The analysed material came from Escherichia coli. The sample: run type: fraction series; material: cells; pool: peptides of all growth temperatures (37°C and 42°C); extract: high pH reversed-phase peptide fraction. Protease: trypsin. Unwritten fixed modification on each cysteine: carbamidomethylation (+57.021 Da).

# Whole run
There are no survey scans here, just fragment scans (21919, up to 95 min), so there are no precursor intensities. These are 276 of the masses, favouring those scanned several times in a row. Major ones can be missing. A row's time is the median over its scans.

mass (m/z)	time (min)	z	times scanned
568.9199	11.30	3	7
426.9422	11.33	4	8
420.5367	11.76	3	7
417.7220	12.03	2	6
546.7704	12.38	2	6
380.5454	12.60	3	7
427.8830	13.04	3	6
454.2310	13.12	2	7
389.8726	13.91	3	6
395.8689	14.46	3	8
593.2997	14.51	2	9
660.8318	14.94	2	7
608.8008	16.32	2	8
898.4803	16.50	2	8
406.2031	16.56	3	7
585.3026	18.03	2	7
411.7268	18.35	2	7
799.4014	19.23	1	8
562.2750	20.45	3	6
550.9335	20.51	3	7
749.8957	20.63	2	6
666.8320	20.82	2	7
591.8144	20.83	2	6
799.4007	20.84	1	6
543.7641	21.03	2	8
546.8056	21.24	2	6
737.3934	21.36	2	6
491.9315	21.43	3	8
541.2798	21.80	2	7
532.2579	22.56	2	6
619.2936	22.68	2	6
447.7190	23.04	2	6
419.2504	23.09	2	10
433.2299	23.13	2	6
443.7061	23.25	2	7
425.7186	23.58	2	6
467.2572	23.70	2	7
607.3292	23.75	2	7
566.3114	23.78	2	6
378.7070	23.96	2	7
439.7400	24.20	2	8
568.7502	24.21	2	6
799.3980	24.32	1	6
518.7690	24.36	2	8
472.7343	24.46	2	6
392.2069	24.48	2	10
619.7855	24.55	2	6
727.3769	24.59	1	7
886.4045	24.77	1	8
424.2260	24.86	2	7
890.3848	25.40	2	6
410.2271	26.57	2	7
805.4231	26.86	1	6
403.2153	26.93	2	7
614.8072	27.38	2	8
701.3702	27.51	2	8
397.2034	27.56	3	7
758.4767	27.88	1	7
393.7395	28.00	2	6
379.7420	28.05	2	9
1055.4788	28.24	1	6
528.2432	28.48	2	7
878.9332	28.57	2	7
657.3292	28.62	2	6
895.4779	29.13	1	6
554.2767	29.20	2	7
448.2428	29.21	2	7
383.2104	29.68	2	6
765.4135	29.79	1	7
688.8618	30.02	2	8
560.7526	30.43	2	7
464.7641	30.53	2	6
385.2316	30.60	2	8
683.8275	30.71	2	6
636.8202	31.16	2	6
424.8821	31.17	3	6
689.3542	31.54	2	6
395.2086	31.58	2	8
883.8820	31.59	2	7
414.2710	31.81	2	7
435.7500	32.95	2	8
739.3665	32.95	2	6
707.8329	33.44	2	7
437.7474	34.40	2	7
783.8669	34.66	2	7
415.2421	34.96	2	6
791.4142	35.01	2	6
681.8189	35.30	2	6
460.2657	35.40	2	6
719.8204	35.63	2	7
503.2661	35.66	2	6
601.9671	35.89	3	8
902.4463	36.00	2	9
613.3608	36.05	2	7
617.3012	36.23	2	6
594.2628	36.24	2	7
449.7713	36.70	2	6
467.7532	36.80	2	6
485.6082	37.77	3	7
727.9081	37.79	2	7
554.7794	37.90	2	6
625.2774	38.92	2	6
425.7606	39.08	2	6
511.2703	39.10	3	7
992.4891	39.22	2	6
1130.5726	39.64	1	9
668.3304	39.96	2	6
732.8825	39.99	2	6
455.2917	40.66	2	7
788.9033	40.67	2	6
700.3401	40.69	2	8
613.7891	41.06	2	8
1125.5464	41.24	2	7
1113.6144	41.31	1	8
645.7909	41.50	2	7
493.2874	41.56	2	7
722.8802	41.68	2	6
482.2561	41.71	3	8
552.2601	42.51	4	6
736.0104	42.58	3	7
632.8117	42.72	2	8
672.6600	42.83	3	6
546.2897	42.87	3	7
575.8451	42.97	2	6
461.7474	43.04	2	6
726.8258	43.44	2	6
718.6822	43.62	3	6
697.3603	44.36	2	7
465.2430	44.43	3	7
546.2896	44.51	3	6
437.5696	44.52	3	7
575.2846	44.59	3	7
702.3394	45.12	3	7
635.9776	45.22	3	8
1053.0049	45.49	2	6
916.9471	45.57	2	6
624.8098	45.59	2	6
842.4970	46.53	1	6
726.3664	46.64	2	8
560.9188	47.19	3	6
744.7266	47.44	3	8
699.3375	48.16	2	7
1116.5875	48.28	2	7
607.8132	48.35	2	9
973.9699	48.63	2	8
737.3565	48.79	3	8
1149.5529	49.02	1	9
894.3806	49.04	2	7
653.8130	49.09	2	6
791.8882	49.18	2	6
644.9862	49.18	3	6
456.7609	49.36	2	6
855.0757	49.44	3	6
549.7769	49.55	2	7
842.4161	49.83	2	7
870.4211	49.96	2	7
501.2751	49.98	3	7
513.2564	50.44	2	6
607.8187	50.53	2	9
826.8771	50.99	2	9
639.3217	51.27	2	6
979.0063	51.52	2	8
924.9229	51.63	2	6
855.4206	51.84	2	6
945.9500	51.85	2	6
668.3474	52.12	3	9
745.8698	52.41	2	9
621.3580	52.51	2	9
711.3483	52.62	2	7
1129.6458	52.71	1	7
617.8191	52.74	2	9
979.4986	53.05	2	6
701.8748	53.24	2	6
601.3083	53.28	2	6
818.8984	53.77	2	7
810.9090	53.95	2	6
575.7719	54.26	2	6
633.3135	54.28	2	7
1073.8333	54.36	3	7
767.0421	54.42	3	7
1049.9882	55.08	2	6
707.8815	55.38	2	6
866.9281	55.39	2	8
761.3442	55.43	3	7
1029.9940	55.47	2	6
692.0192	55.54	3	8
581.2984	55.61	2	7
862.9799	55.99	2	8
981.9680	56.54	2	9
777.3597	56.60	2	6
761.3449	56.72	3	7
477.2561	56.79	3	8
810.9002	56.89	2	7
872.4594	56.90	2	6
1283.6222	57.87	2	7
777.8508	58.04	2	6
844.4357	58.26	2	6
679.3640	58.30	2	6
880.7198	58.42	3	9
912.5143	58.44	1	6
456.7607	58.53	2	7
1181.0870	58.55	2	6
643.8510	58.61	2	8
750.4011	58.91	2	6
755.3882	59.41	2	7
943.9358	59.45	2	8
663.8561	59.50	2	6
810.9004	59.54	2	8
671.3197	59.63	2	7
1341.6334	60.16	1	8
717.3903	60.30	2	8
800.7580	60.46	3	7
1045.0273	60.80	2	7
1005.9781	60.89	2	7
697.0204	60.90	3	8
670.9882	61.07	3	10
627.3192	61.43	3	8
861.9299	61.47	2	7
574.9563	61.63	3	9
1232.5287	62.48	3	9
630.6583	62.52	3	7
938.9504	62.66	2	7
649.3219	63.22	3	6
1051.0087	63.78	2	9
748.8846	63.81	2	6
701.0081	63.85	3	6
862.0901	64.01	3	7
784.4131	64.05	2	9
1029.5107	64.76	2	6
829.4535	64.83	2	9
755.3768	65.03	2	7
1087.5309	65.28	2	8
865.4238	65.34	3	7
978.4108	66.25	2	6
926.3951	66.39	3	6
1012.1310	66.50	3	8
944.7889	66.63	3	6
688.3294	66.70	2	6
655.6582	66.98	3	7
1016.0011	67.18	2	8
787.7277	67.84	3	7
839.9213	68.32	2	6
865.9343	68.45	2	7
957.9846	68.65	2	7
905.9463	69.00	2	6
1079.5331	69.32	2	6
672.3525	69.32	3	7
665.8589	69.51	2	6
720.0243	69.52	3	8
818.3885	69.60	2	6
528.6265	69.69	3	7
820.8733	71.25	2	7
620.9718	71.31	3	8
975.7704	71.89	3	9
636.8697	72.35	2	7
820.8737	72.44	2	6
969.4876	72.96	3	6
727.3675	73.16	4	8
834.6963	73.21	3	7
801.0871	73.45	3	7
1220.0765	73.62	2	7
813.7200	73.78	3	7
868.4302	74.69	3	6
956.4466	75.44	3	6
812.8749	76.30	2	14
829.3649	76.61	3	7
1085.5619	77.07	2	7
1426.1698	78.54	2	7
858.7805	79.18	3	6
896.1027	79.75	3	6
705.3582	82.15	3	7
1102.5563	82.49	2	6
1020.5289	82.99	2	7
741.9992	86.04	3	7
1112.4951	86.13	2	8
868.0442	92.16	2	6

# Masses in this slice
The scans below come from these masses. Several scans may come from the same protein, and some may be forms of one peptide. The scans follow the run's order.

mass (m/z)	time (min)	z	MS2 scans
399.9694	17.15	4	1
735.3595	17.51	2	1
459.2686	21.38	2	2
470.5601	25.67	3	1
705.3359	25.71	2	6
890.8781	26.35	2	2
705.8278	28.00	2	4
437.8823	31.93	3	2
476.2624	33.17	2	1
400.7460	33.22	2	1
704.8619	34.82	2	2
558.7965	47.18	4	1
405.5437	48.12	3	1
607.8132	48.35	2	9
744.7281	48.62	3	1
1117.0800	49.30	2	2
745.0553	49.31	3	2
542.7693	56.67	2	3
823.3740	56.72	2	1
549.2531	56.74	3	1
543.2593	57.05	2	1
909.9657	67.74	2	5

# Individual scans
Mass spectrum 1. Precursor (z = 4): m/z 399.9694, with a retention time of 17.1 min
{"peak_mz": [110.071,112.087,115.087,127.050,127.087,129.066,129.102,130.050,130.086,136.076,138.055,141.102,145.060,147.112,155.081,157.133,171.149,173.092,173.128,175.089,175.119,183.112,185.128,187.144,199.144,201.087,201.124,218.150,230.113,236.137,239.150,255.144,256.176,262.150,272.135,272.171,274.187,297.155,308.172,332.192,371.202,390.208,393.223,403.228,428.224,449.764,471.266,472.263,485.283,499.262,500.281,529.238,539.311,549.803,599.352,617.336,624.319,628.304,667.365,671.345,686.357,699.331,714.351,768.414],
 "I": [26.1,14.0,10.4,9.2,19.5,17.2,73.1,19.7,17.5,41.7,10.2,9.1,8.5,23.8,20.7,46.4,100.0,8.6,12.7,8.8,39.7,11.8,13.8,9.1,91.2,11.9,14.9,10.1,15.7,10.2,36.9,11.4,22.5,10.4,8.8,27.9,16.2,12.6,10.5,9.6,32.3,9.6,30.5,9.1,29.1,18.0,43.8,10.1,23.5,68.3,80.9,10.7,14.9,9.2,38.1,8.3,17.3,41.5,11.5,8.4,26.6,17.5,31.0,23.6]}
Assignments: 175.119 = y1, 272.171 = y2, 393.223 = y6 2+, 449.764 = y7 2+, 485.283 = y8 2+, 549.803 = y9 2+, 671.345 = y12 2+, 256.176 = b2, 371.202 = b3, 428.224 = b4, 499.262 = b5, 628.304 = b6, 255.144 = y2-NH3, 667.365 = y5-NH3, 768.414 = y6-NH3, 239.150 = b2-NH3, 471.266 = a5, 112.087 = immonium R-NH3
Hits:
* VRN(deam)GAEAITQQRPR	high

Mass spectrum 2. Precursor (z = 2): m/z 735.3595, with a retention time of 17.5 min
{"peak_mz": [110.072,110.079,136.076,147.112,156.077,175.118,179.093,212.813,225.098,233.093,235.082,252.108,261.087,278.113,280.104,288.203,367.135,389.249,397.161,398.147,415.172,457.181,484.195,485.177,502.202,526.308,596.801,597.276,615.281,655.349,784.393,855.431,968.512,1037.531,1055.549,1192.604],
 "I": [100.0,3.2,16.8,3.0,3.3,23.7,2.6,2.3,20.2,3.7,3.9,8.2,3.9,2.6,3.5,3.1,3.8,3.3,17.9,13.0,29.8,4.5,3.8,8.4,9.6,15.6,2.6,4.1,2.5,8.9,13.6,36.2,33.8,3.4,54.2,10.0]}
Assignments: 175.118 = y1, 288.203 = y2, 389.249 = y3, 526.308 = y4, 655.349 = y5, 784.393 = y6, 855.431 = y7, 968.512 = y8, 1055.549 = y9, 1192.604 = y10, 596.801 = y10 2+, 278.113 = b2, 415.172 = b3, 502.202 = b4, 615.281 = b5, 1037.531 = y9-H2O, 261.087 = b2-NH3, 397.161 = b3-H2O, 398.147 = b3-NH3, 484.195 = b4-H2O, 485.177 = b4-NH3, 597.276 = b5-H2O, 225.098 = int. HS, 252.108 = int. NH, 110.072 = immonium H, 136.076 = immonium Y
Hits:
* YNHSLAEEHTLR	high

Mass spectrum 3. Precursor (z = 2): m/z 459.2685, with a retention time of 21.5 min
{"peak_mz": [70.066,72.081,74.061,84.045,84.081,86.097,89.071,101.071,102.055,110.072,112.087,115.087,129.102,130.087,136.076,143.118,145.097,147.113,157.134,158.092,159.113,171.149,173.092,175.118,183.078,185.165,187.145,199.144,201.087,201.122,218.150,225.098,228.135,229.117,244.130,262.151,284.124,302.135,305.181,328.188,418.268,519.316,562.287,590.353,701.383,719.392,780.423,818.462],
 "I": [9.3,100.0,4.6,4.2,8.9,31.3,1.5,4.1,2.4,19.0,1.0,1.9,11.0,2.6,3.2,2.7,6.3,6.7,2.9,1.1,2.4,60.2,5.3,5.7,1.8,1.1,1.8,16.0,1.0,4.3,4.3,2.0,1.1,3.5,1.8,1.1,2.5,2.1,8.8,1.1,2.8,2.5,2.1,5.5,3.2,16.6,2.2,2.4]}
Assignments: 147.113 = y1, 218.150 = y2, 305.181 = y3, 418.268 = y4, 519.316 = y5, 590.353 = y6, 719.392 = y7, 818.462 = y8, 199.144 = b2, 328.188 = b3, 129.102 = y1-H2O, 130.087 = y1-NH3, 201.122 = y2-NH3, 701.383 = y7-H2O, 171.149 = a2, 145.097 = int. AT-CO, 173.092 = int. AT, 183.078 = int. EA-H2O, 201.087 = int. EA, 229.117 = int. VE, 284.124 = int. EAT-H2O, 302.135 = int. EAT, 72.081 = immonium V, 74.061 = immonium T, 84.045 = immonium E-H2O, 84.081 = immonium K-NH3, 86.097 = immonium L/I, 102.055 = immonium E
Hits:
* VVEATLSAK	high

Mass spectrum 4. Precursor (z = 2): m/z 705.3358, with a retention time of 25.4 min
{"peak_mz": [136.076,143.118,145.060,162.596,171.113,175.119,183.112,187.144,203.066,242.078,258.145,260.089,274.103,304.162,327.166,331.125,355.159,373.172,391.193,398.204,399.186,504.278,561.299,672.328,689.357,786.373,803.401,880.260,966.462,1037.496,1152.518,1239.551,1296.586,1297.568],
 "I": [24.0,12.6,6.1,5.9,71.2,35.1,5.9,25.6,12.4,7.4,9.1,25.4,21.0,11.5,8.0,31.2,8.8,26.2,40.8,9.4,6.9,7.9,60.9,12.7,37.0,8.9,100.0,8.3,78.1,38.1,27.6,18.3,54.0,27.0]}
Assignments: 175.119 = y1, 304.162 = y2, 391.193 = y3, 504.278 = y4, 561.299 = y5, 689.357 = y6, 803.401 = y7, 966.462 = y8, 1037.496 = y9, 1152.518 = y10, 1239.551 = y11, 1296.586 = y12, 171.113 = b2, 258.145 = b3, 373.172 = b4, 672.328 = y6-NH3, 786.373 = y7-NH3, 355.159 = b4-H2O, 143.118 = a2, 145.060 = int. GS, 203.066 = int. SD, 242.078 = int. GSD-H2O, 260.089 = int. GSD, 274.103 = int. SDA, 331.125 = int. GSDA, 136.076 = immonium Y
Hits:
* IGSDAYNQGLSER	high

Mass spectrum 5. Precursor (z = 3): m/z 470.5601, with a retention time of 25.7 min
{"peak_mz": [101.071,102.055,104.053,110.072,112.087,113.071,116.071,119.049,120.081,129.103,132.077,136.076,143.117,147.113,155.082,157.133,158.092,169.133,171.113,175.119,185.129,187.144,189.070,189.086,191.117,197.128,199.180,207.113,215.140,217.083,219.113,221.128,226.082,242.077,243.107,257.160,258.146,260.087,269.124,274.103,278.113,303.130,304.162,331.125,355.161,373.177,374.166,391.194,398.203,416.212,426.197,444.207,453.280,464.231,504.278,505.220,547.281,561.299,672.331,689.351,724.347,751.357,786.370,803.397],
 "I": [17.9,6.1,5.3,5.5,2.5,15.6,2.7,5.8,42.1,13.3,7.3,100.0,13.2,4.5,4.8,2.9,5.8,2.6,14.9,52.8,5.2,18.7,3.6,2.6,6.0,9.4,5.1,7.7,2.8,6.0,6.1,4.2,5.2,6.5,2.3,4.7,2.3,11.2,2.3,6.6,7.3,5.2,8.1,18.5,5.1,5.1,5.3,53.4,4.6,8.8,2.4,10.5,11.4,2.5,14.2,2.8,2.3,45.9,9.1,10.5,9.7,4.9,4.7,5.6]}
The same neutral mass as scan 4, in a different charge state and at about the same time. The peaks in common include that scan's b3, y1, y2, y3, y4, y5, y6 and y7.
Assignments: 175.119 = y1, 304.162 = y2, 391.194 = y3, 504.278 = y4, 561.299 = y5, 689.351 = y6, 803.397 = y7, 171.113 = b2, 258.146 = b3, 444.207 = b5, 158.092 = y1-NH3, 374.166 = y3-NH3, 672.331 = y6-NH3, 786.370 = y7-NH3, 355.161 = b4-H2O, 426.197 = b5-H2O, 143.117 = a2, 416.212 = a5, 189.086 = int. SE-CO, 217.083 = int. SE, 242.077 = int. GSD-H2O, 243.107 = int. NQ, 260.087 = int. GSD, 274.103 = int. SDA, 278.113 = int. YN, 331.125 = int. GSDA, 101.071 = immonium Q, 102.055 = immonium E, 112.087 = immonium R-NH3, 136.076 = immonium Y
Hits:
* IGSDAYNQGLSER	high

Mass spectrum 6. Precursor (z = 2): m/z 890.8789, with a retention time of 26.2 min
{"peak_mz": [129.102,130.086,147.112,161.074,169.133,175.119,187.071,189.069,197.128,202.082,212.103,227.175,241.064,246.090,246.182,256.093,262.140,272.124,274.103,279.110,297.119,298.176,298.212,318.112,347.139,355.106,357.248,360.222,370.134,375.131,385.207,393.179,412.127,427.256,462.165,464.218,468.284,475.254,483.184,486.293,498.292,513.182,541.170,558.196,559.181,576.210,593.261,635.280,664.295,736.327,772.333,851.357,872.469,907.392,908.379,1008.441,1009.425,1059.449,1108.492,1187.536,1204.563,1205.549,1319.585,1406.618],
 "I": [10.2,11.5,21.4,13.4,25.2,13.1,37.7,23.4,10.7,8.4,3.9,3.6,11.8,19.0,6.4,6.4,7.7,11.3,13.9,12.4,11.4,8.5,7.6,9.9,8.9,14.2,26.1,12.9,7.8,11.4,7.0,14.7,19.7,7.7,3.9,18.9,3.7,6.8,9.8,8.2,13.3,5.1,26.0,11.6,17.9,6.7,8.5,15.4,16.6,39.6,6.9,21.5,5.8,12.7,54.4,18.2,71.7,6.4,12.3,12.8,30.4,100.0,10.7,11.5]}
Assignments: 147.112 = y1, 246.182 = y2, 360.222 = y3, 475.254 = y4, 635.280 = y5, 736.327 = y6, 851.357 = y7, 908.379 = y8, 1009.425 = y9, 1108.492 = y10, 1205.549 = y11, 1319.585 = y12, 1406.618 = y13, 189.069 = b2, 246.090 = b3, 375.131 = b4, 462.165 = b5, 576.210 = b6, 772.333 = b8, 129.102 = y1-H2O, 130.086 = y1-NH3, 1187.536 = y11-H2O, 558.196 = b6-H2O, 559.181 = b6-NH3, 161.074 = a2, 347.139 = a4, 169.133 = int. PV-CO, 187.071 = int. GE, 197.128 = int. PV, 202.082 = int. SN, 212.103 = int. NP, 256.093 = int. GES-H2O, 274.103 = int. GES, 298.176 = int. PVT, 318.112 = int. MGE
Hits:
* GMGESNPVTGN(deam)TCDNVK	high

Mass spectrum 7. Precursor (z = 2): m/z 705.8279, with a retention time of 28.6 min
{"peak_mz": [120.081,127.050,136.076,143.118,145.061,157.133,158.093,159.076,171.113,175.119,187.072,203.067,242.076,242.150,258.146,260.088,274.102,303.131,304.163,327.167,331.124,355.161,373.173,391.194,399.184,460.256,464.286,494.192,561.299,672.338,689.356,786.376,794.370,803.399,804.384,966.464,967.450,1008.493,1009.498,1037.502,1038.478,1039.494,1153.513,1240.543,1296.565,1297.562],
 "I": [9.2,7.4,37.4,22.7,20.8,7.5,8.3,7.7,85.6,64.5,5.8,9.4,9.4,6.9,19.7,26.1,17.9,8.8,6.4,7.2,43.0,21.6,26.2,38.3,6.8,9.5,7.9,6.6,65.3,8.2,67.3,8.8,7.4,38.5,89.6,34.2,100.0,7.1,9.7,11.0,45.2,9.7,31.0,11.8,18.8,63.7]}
Compared with scan 5, the neutral mass is about 0.98 Da heavier. The peaks in common include scan 5's b2, b3, y1, y2, y3, y5 and y6. Moved by the same mass: scan 5's y7 to 804.384.
Assignments: 175.119 = y1, 304.163 = y2, 391.194 = y3, 561.299 = y5, 689.356 = y6, 804.384 = y7, 967.450 = y8, 1038.478 = y9, 1153.513 = y10, 1240.543 = y11, 1297.562 = y12, 171.113 = b2, 258.146 = b3, 373.173 = b4, 158.093 = y1-NH3, 672.338 = y6-NH3, 786.376 = y7-H2O, 355.161 = b4-H2O, 143.118 = a2, 127.050 = int. GS-H2O, 145.061 = int. GS, 159.076 = int. DA-CO, 187.072 = int. DA, 203.067 = int. SD, 242.076 = int. GSD-H2O, 260.088 = int. GSD, 274.102 = int. SDA, 331.124 = int. GSDA, 136.076 = immonium Y
Hits:
* IGSDAYN(deam)QGLSER	fairly high

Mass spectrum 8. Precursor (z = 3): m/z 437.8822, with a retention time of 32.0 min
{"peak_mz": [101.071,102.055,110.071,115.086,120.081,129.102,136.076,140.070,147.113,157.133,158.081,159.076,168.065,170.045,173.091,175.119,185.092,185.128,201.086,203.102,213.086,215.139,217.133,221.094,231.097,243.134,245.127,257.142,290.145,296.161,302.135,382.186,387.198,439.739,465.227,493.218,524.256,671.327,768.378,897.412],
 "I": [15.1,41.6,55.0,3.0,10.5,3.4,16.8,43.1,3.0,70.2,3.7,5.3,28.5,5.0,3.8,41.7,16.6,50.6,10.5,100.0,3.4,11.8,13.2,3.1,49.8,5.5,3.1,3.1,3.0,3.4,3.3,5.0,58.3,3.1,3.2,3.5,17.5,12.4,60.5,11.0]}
Assignments: 175.119 = y1, 290.145 = y2, 387.198 = y3, 524.256 = y4, 671.327 = y5, 768.378 = y6, 897.412 = y7, 231.097 = b2, 302.135 = b3, 213.086 = b2-H2O, 203.102 = a2, 157.133 = int. AL-CO, 173.091 = int. EA-CO, 185.128 = int. AL, 201.086 = int. EA, 215.139 = int. LE-CO, 217.133 = int. PF-CO, 243.134 = int. LE, 245.127 = int. PF, 382.186 = int. PFH, 102.055 = immonium E, 110.071 = immonium H, 120.081 = immonium F
Hits:
* TEALEPFHPDR	high

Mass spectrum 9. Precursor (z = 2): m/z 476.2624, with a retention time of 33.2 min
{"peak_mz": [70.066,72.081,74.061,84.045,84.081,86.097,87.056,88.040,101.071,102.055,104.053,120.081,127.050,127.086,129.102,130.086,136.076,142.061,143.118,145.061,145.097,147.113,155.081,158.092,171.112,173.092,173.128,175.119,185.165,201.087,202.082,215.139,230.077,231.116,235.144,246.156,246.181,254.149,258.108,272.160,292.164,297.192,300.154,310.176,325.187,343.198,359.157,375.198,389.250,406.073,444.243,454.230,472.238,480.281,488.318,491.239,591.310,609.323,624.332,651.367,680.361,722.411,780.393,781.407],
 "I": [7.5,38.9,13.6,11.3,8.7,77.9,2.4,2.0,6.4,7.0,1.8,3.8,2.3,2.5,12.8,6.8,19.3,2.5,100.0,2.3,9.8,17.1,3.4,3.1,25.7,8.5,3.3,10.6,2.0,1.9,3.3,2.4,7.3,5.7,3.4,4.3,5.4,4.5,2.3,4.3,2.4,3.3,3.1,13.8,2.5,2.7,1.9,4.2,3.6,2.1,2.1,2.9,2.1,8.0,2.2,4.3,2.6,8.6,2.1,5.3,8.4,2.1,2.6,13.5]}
Assignments: 147.113 = y1, 310.176 = y2, 480.281 = y4, 609.323 = y5, 680.361 = y6, 781.407 = y7, 171.112 = b2, 272.160 = b3, 343.198 = b4, 472.238 = b5, 129.102 = y1-H2O, 130.086 = y1-NH3, 292.164 = y2-H2O, 591.310 = y5-H2O, 254.149 = b3-H2O, 325.187 = b4-H2O, 454.230 = b5-H2O, 624.332 = b7-H2O, 143.118 = a2, 444.243 = a5, 145.097 = int. TA-CO, 155.081 = int. TA-H2O, 173.092 = int. TA, 201.087 = int. AE, 215.139 = int. LT, 258.108 = int. AEG, 300.154 = int. EGL, 359.157 = int. TAEG, 74.061 = immonium T, 84.045 = immonium E-H2O, 84.081 = immonium K-NH3, 86.097 = immonium L/I, 102.055 = immonium E, 136.076 = immonium Y
Hits:
* GLTAEGLYK	high

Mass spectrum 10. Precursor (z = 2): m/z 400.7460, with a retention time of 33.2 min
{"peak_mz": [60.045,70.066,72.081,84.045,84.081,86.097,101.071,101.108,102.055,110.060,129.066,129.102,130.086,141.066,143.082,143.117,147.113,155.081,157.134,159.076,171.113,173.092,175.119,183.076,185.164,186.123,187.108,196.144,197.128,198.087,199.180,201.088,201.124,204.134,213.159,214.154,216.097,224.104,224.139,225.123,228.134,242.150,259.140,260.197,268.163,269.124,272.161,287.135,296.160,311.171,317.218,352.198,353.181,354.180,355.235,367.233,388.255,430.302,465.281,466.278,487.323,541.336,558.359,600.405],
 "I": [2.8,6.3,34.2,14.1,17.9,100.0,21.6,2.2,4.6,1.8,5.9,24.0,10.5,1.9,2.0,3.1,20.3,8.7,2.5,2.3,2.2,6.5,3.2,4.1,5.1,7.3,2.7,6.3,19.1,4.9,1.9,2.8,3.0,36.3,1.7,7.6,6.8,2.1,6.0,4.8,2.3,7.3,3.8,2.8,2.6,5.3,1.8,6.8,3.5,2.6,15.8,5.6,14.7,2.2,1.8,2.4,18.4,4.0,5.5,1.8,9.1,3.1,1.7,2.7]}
Assignments: 147.113 = y1, 260.197 = y2, 317.218 = y3, 388.255 = y4, 487.323 = y5, 600.405 = y6, 201.088 = b2, 129.102 = y1-H2O, 130.086 = y1-NH3, 183.076 = b2-H2O, 296.160 = b3-H2O, 102.055 = a1, 173.092 = a2, 101.071 = int. AG-CO, 129.066 = int. AG, 143.117 = int. VA-CO, 171.113 = int. VA, 185.164 = int. LV-CO, 213.159 = int. LV, 228.134 = int. VAG, 242.150 = int. AGL, 355.235 = int. ALVA, 72.081 = immonium V, 84.045 = immonium E-H2O, 84.081 = immonium K-NH3, 86.097 = immonium L/I, 101.108 = immonium K
Hits:
* EALVAGLK	high

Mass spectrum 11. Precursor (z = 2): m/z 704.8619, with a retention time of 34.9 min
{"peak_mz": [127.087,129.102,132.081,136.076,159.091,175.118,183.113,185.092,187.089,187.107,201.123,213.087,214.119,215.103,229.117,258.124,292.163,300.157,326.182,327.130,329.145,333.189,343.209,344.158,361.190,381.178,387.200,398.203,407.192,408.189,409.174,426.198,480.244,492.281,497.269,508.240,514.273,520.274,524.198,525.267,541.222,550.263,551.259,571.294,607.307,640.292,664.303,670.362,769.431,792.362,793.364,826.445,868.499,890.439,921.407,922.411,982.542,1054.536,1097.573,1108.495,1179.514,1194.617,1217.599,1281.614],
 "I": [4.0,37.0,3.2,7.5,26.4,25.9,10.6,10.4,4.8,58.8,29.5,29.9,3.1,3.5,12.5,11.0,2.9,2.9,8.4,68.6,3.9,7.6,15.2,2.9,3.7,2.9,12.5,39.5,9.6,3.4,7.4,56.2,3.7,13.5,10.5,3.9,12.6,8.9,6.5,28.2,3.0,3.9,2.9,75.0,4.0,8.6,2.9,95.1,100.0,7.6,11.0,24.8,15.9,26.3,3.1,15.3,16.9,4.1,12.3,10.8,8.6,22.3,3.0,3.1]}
Assignments: 175.118 = y1, 343.209 = y3, 514.273 = y5, 571.294 = y6, 670.362 = y7, 769.431 = y8, 868.499 = y9, 982.542 = y10, 1097.573 = y11, 1194.617 = y12, 215.103 = b2, 541.222 = b5, 640.292 = b6, 326.182 = y3-NH3, 409.174 = b4-H2O, 524.198 = b5-NH3, 187.107 = a2, 185.092 = int. PD-CO, 213.087 = int. PD, 214.119 = int. NV, 327.130 = int. PDN, 329.145 = int. DNV, 426.198 = int. VPDN, 525.267 = int. PDNVV
Hits:
* DVPDNVVVGGNPAR	high
Probably co-isolated: KYDIPVVM(ox)DSAR/2 at m/z 705.36, with 292.163 = b2, 333.189 = y3, 407.192 = b3, 520.274 = b4, 890.439 = y8, 1281.614 = y11

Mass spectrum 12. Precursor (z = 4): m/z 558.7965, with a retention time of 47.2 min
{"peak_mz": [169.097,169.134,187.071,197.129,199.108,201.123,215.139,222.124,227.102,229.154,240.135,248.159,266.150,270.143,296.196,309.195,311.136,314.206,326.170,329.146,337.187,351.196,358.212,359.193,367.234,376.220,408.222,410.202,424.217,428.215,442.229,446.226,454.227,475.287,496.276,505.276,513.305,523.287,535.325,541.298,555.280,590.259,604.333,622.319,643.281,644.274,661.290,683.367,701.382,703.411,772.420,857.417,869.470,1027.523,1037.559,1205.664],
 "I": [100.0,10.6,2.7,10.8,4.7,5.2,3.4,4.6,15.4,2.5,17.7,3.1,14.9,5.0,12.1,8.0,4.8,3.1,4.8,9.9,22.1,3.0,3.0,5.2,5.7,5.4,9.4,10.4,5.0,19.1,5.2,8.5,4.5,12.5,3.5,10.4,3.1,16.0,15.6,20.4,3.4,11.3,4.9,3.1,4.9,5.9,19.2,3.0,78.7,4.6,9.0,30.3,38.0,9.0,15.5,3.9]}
Assignments: 248.159 = y2, 376.220 = y3, 475.287 = y4, 604.333 = y5, 701.382 = y6, 351.196 = y6 2+, 772.420 = y7, 869.470 = y8, 1037.559 = y10, 1205.664 = y12, 590.259 = b6, 661.290 = b7, 857.417 = b9, 1027.523 = b11, 358.212 = y3-H2O, 359.193 = y3-NH3, 683.367 = y6-H2O, 643.281 = b7-H2O, 644.274 = b7-NH3, 240.135 = int. AAP, 266.150 = int. PAP, 296.196 = int. PVV, 326.170 = int. PEV, 329.146 = int. GEAA, 337.187 = int. APAP, 367.234 = int. APVV, 454.227 = int. PEVQ, 505.276 = int. PAPAPA, 535.325 = int. PVVAPA, 555.280 = int. PEVQT, 622.319 = int. PAPEVQ
Hits:
* FGQGEAAPVVAPAPAPAPEVQTK	high

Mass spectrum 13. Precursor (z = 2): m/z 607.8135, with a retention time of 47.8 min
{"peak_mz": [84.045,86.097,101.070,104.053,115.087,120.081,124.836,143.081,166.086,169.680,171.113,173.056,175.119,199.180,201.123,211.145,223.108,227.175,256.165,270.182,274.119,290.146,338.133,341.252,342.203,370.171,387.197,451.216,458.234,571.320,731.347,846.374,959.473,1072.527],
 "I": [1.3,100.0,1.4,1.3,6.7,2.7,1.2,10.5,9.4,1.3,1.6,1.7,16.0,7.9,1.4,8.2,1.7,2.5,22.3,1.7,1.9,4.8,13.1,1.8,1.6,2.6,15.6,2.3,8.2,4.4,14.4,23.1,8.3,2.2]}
Assignments: 175.119 = y1, 290.146 = y2, 387.197 = y3, 458.234 = y4, 571.320 = y5, 731.347 = y6, 846.374 = y7, 143.081 = b2, 256.165 = b3, 370.171 = y3-NH3, 115.087 = a2, 199.180 = int. LI-CO, 227.175 = int. LI, 274.119 = int. CL, 342.203 = int. LID, 86.097 = immonium L/I
Hits:
* AALIDCLAPDR	high

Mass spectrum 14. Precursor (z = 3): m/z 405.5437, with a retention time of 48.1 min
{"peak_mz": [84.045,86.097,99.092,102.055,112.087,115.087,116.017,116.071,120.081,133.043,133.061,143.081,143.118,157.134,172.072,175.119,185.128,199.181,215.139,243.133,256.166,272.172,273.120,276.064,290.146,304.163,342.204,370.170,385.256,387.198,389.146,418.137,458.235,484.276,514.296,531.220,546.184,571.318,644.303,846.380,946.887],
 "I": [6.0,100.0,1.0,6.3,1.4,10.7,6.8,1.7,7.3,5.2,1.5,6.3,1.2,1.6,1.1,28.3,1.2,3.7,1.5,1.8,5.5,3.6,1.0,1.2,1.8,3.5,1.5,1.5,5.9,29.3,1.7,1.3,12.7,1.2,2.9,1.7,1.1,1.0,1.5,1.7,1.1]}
Same neutral mass as scan 13, at another charge and at about the same time. Shared peaks include that scan's b2, b3, y1, y2, y3, y4, y5 and y7.
Assignments: 175.119 = y1, 290.146 = y2, 387.198 = y3, 458.235 = y4, 571.318 = y5, 846.380 = y7, 143.081 = b2, 256.166 = b3, 484.276 = b5, 644.303 = b6, 273.120 = y2-NH3, 370.170 = y3-NH3, 115.087 = a2, 157.134 = int. AL-CO, 185.128 = int. AL, 276.064 = int. DC, 342.204 = int. LID, 389.146 = int. IDC, 86.097 = immonium L/I, 112.087 = immonium R-NH3, 133.043 = immonium C(cam)
Hits:
* AALIDCLAPDR	high

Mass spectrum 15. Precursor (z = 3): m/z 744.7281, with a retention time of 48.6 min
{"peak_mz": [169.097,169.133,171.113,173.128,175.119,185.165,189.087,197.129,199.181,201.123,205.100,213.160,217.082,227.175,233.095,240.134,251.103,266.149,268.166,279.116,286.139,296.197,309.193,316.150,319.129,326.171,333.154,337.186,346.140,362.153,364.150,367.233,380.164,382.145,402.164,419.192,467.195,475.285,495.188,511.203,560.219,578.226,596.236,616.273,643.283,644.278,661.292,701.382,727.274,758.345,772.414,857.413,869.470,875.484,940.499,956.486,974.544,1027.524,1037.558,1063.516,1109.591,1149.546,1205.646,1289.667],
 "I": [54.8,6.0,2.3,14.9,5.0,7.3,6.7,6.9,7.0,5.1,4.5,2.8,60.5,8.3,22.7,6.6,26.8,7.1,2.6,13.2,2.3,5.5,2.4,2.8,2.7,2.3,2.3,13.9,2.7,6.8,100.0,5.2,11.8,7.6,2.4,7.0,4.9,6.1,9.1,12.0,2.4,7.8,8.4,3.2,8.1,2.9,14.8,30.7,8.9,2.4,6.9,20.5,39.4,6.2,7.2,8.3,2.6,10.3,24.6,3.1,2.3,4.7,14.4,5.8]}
The same neutral mass as scan 12, in a different charge state. The peaks in common include that scan's b9, b11, y4, y6, y7, y8, y10 and y12.
Assignments: 475.285 = y4, 701.382 = y6, 772.414 = y7, 869.470 = y8, 940.499 = y9, 1037.558 = y10, 1205.646 = y12, 333.154 = b3, 661.292 = b7, 758.345 = b8, 857.413 = b9, 956.486 = b10, 1027.524 = b11, 643.283 = b7-H2O, 240.134 = int. AAP, 266.149 = int. PAP, 268.166 = int. APV, 296.197 = int. PVV, 326.171 = int. PEV, 337.186 = int. APAP, 367.233 = int. APVV
Hits:
* FGQGEAAPVVAPAPAPAPEVQTK	high

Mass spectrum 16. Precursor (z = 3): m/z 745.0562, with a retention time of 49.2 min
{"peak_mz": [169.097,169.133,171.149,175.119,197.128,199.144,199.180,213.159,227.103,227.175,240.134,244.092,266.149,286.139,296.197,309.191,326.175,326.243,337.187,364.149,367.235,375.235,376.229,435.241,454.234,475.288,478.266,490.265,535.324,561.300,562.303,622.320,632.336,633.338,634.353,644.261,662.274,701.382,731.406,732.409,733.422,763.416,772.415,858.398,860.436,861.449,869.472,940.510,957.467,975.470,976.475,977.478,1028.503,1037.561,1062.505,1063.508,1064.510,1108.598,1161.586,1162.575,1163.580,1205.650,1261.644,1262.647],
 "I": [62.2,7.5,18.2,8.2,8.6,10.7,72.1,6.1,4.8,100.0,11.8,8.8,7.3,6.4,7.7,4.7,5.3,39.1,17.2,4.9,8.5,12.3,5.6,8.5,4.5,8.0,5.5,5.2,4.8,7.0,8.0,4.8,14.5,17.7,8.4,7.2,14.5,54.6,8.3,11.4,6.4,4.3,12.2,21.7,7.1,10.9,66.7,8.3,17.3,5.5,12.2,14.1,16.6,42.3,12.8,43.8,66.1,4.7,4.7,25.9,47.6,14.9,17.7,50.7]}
Compared with scan 15, this peptide measures about 0.98 Da heavier. Shared peaks include that scan's y4, y6, y7, y8, y9, y10 and y12. Moved by the same mass: that scan's b7 to 662.274, b9 to 858.398, b10 to 957.467, b11 to 1028.503.
Assignments: 475.288 = y4, 701.382 = y6, 772.415 = y7, 869.472 = y8, 435.241 = y8 2+, 940.510 = y9, 1037.561 = y10, 1108.598 = y11, 1205.650 = y12, 662.274 = b7, 858.398 = b9, 957.467 = b10, 1028.503 = b11, 644.261 = b7-H2O, 240.134 = int. AAP, 244.092 = int. GQ(deam)G, 266.149 = int. PAP, 296.197 = int. PVV, 337.187 = int. APAP, 367.235 = int. APVV, 535.324 = int. PVVAPA, 622.320 = int. PAPEVQ
Hits:
* FGQ(deam)GEAAPVVAPAPAPAPEVQTK	fairly high

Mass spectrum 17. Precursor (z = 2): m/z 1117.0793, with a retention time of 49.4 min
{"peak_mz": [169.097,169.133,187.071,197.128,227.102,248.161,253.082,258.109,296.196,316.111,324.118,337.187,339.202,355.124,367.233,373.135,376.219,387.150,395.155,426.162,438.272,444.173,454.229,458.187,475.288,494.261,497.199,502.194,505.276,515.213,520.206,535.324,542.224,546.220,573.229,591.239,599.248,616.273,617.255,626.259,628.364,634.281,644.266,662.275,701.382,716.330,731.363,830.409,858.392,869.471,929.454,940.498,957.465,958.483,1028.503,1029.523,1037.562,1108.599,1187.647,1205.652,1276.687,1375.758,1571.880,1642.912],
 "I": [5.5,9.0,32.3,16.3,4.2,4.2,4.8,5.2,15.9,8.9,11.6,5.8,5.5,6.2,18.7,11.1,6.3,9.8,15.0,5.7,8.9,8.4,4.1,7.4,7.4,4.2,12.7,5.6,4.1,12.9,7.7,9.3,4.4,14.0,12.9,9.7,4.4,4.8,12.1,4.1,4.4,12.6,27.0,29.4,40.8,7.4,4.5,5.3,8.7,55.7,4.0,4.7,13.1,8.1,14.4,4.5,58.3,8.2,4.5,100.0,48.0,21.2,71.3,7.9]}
The same neutral mass as scan 16, at another charge and at about the same time. Recurring here: scan 16's b10, b11, y4, y6, y8, y10, y11 and y12.
Assignments: 248.161 = y2, 376.219 = y3, 475.288 = y4, 701.382 = y6, 869.471 = y8, 1037.562 = y10, 1108.599 = y11, 1205.652 = y12, 1276.687 = y13, 1375.758 = y14, 1571.880 = y16, 1642.912 = y17, 520.206 = b5, 591.239 = b6, 662.275 = b7, 858.392 = b9, 957.465 = b10, 1028.503 = b11, 1187.647 = y12-H2O, 502.194 = b5-H2O, 573.229 = b6-H2O, 644.266 = b7-H2O, 634.281 = a7, 830.409 = a9, 169.097 = int. AP, 169.133 = int. PV-CO, 187.071 = int. GQ(deam), 197.128 = int. PV, 227.102 = int. PE, 258.109 = int. GEA, 296.196 = int. PVV, 316.111 = int. Q(deam)GE, 337.187 = int. APAP, 339.202 = int. AAPV, 367.233 = int. APVV, 373.135 = int. GQ(deam)GE, 387.150 = int. Q(deam)GEA, 454.229 = int. PEVQ, 494.261 = int. PAPEV, 505.276 = int. PAPAPA, 535.324 = int. PVVAPA
Hits:
* FGQ(deam)GEAAPVVAPAPAPAPEVQTK	fairly high

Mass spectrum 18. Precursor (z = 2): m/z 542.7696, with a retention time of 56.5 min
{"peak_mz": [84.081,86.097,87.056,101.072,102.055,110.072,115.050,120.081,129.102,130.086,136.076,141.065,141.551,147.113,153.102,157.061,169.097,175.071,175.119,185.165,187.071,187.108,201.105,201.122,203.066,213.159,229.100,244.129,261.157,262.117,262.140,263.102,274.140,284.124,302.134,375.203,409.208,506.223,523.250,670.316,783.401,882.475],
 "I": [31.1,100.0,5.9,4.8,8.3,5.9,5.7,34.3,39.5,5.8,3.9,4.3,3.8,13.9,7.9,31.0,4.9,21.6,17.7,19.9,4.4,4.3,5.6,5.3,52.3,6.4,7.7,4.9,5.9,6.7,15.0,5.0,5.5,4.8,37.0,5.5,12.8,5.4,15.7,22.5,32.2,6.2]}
Assignments: 147.113 = y1, 262.140 = y2, 409.208 = y3, 523.250 = y4, 670.316 = y5, 783.401 = y6, 882.475 = y7, 203.066 = b2, 302.134 = b3, 129.102 = y1-H2O, 130.086 = y1-NH3, 244.129 = y2-H2O, 506.223 = y4-NH3, 284.124 = b3-H2O, 175.071 = a2, 274.140 = a3, 185.165 = int. VL-CO, 213.159 = int. VL, 262.117 = int. FN, 263.102 = int. FN(deam), 375.203 = int. LFN, 84.081 = immonium K-NH3, 86.097 = immonium L/I, 87.056 = immonium N, 120.081 = immonium F
Hits:
* SDVLFNFN(deam)K	fairly high

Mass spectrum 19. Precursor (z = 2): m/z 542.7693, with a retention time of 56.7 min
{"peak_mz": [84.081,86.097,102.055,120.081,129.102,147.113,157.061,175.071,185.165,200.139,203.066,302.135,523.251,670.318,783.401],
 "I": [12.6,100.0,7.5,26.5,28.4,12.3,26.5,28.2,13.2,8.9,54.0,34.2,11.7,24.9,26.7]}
The same precursor as scan 18 and at about the same time. The peaks in common include scan 18's b2, b3, y1, y4, y5 and y6.
Assignments: 147.113 = y1, 523.251 = y4, 670.318 = y5, 783.401 = y6, 203.066 = b2, 302.135 = b3, 129.102 = y1-H2O, 175.071 = a2, 84.081 = immonium K-NH3, 86.097 = immonium L/I, 120.081 = immonium F
Hits:
* SDVLFNFN(deam)K	low
* SDVLFN(deam)FNK	low
Localization is not certain.

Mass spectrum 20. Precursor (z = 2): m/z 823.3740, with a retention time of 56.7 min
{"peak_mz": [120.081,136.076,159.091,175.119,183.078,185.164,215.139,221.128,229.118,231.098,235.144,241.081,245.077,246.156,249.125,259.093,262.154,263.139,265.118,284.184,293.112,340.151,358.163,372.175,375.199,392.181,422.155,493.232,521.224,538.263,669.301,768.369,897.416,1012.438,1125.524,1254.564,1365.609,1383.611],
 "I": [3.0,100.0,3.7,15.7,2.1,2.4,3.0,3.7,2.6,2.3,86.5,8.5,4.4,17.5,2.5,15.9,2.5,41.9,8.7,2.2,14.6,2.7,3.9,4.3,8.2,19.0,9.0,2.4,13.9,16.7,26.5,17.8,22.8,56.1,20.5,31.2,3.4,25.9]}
Assignments: 175.119 = y1, 246.156 = y2, 375.199 = y3, 538.263 = y4, 669.301 = y5, 768.369 = y6, 897.416 = y7, 1012.438 = y8, 1125.524 = y9, 1254.564 = y10, 1383.611 = y11, 263.139 = b2, 392.181 = b3, 521.224 = b4, 1365.609 = y11-H2O, 235.144 = a2, 493.232 = a4, 229.118 = int. ID, 231.098 = int. EE-CO, 241.081 = int. EE-H2O, 245.077 = int. DE, 259.093 = int. EE, 265.118 = int. YE-CO, 293.112 = int. YE, 340.151 = int. EID-H2O, 358.163 = int. EID, 372.175 = int. EEI, 422.155 = int. YEE, 136.076 = immonium Y
Hits:
* VYEEIDEVMYEAR	high

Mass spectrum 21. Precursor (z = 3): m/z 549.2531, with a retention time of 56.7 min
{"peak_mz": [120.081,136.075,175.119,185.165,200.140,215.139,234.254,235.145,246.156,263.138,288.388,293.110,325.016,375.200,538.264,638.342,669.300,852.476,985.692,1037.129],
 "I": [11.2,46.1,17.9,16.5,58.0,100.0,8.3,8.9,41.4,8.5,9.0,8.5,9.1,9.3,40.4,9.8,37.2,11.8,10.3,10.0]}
The same neutral mass as scan 20, in a different charge state and at about the same time. Shared peaks include that scan's b2, y1, y2, y3, y4 and y5.
Assignments: 175.119 = y1, 246.156 = y2, 375.200 = y3, 538.264 = y4, 669.300 = y5, 263.138 = b2, 235.145 = a2, 136.075 = immonium Y
Hits:
* VYEEIDEVMYEAR	high

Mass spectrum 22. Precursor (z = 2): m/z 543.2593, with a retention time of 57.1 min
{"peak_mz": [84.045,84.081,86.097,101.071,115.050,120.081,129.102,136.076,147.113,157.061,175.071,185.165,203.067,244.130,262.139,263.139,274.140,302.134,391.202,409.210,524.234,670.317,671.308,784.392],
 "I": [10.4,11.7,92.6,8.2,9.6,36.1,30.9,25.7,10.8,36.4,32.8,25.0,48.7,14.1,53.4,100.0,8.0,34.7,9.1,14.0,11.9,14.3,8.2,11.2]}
Compared with scan 18, this peptide measures about 0.98 Da heavier. Recurring here: that scan's b2, b3, y1, y2 and y3. Moved by the same mass: that scan's y4 to 524.234, y5 to 671.308, y6 to 784.392.
Assignments: 147.113 = y1, 262.139 = y2, 409.210 = y3, 524.234 = y4, 671.308 = y5, 784.392 = y6, 203.067 = b2, 302.134 = b3, 129.102 = y1-H2O, 244.130 = y2-H2O, 175.071 = a2, 274.140 = a3, 84.081 = immonium K-NH3, 86.097 = immonium L/I, 120.081 = immonium F
Hits:
* SDVLFN(deam)FN(deam)K	high

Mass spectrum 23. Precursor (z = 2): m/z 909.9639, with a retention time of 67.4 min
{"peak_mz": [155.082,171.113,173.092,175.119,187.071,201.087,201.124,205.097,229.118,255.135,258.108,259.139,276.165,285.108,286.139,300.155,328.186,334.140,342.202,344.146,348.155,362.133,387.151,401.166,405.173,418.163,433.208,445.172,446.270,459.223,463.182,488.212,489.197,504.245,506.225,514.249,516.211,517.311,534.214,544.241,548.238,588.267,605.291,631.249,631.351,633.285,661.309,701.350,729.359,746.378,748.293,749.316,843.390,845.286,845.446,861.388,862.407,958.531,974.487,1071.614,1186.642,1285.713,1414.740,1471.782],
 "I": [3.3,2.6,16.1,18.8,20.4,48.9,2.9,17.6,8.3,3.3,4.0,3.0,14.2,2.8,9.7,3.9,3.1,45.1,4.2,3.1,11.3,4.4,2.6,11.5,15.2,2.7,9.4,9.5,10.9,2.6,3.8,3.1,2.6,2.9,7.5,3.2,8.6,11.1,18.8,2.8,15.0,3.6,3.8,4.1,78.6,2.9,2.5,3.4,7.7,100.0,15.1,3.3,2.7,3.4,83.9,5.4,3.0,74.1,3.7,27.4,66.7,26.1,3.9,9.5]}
Assignments: 175.119 = y1, 276.165 = y2, 446.270 = y4, 517.311 = y5, 631.351 = y6, 746.378 = y7, 845.446 = y8, 958.531 = y9, 1071.614 = y10, 1186.642 = y11, 1285.713 = y12, 1414.740 = y13, 1471.782 = y14, 201.087 = b2, 348.155 = b3, 405.173 = b4, 534.214 = b5, 633.285 = b6, 861.388 = b8, 974.487 = b9, 259.139 = y2-NH3, 729.359 = y7-NH3, 516.211 = b5-H2O, 843.390 = b8-H2O, 173.092 = a2, 506.225 = a5, 605.291 = a6, 171.113 = int. GI, 187.071 = int. GE, 201.124 = int. EV-CO, 205.097 = int. FG, 229.118 = int. EV, 286.139 = int. GEV, 328.186 = int. VDI, 334.140 = int. EFG, 342.202 = int. DIL, 344.146 = int. EVD, 401.166 = int. GEVD, 433.208 = int. FGEV, 463.182 = int. EFGE
Hits:
* AEFGEVDILVN(deam)NAGITR	high

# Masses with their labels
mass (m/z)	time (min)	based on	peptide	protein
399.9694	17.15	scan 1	VRN(deam)GAEAITQQRPR	ulaR
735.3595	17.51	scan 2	YNHSLAEEHTLR	maa
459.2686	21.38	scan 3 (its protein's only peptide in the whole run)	VVEATLSAK	folP (rests on one peptide)
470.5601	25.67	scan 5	IGSDAYNQGLSER	ompA
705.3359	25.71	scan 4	IGSDAYNQGLSER	ompA
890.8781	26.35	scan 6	GMGESNPVTGN(deam)TCDNVK	ompA
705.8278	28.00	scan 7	IGSDAYN(deam)QGLSER	ompA
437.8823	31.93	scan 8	TEALEPFHPDR	ffh
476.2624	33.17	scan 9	GLTAEGLYK	ulaR
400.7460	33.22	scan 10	EALVAGLK	fruK
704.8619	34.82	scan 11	DVPDNVVVGGNPAR	maa
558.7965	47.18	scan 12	FGQGEAAPVVAPAPAPAPEVQTK	ompA
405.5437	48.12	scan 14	AALIDCLAPDR	ompA
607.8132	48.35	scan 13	AALIDCLAPDR	ompA
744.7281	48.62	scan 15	FGQGEAAPVVAPAPAPAPEVQTK	ompA
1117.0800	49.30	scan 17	FGQ(deam)GEAAPVVAPAPAPAPEVQTK	ompA
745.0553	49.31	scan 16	FGQ(deam)GEAAPVVAPAPAPAPEVQTK	ompA
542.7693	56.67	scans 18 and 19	SDVLFNFN(deam)K	ompA
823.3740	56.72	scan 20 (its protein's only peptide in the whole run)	VYEEIDEVMYEAR	mazG (rests on one peptide)
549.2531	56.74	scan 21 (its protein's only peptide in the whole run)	VYEEIDEVMYEAR	mazG (rests on one peptide)
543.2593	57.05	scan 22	SDVLFN(deam)FN(deam)K	ompA
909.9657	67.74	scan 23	AEFGEVDILVN(deam)NAGITR	fabG

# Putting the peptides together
- Scans 1 and 9: 2 peptides of HTH-type transcriptional regulator UlaR (ulaR, P0A9W2). These scans cover residues 52-65 and 174-182 of its 251 residues.
- Scans 2 and 11: 2 peptides of Maltose O-acetyltransferase (maa, P77791). These scans cover residues 35-46 and 165-178 of its 183 residues.
- Scans 4, 5, 6, 7, 12, 13, 14, 15, 16, 17, 18, 19 and 22: 5 peptides of Outer membrane protein A (ompA, P0A911). These scans cover residues 191-213, 219-227, 264-276, 299-315 and 318-328 of its 346 residues.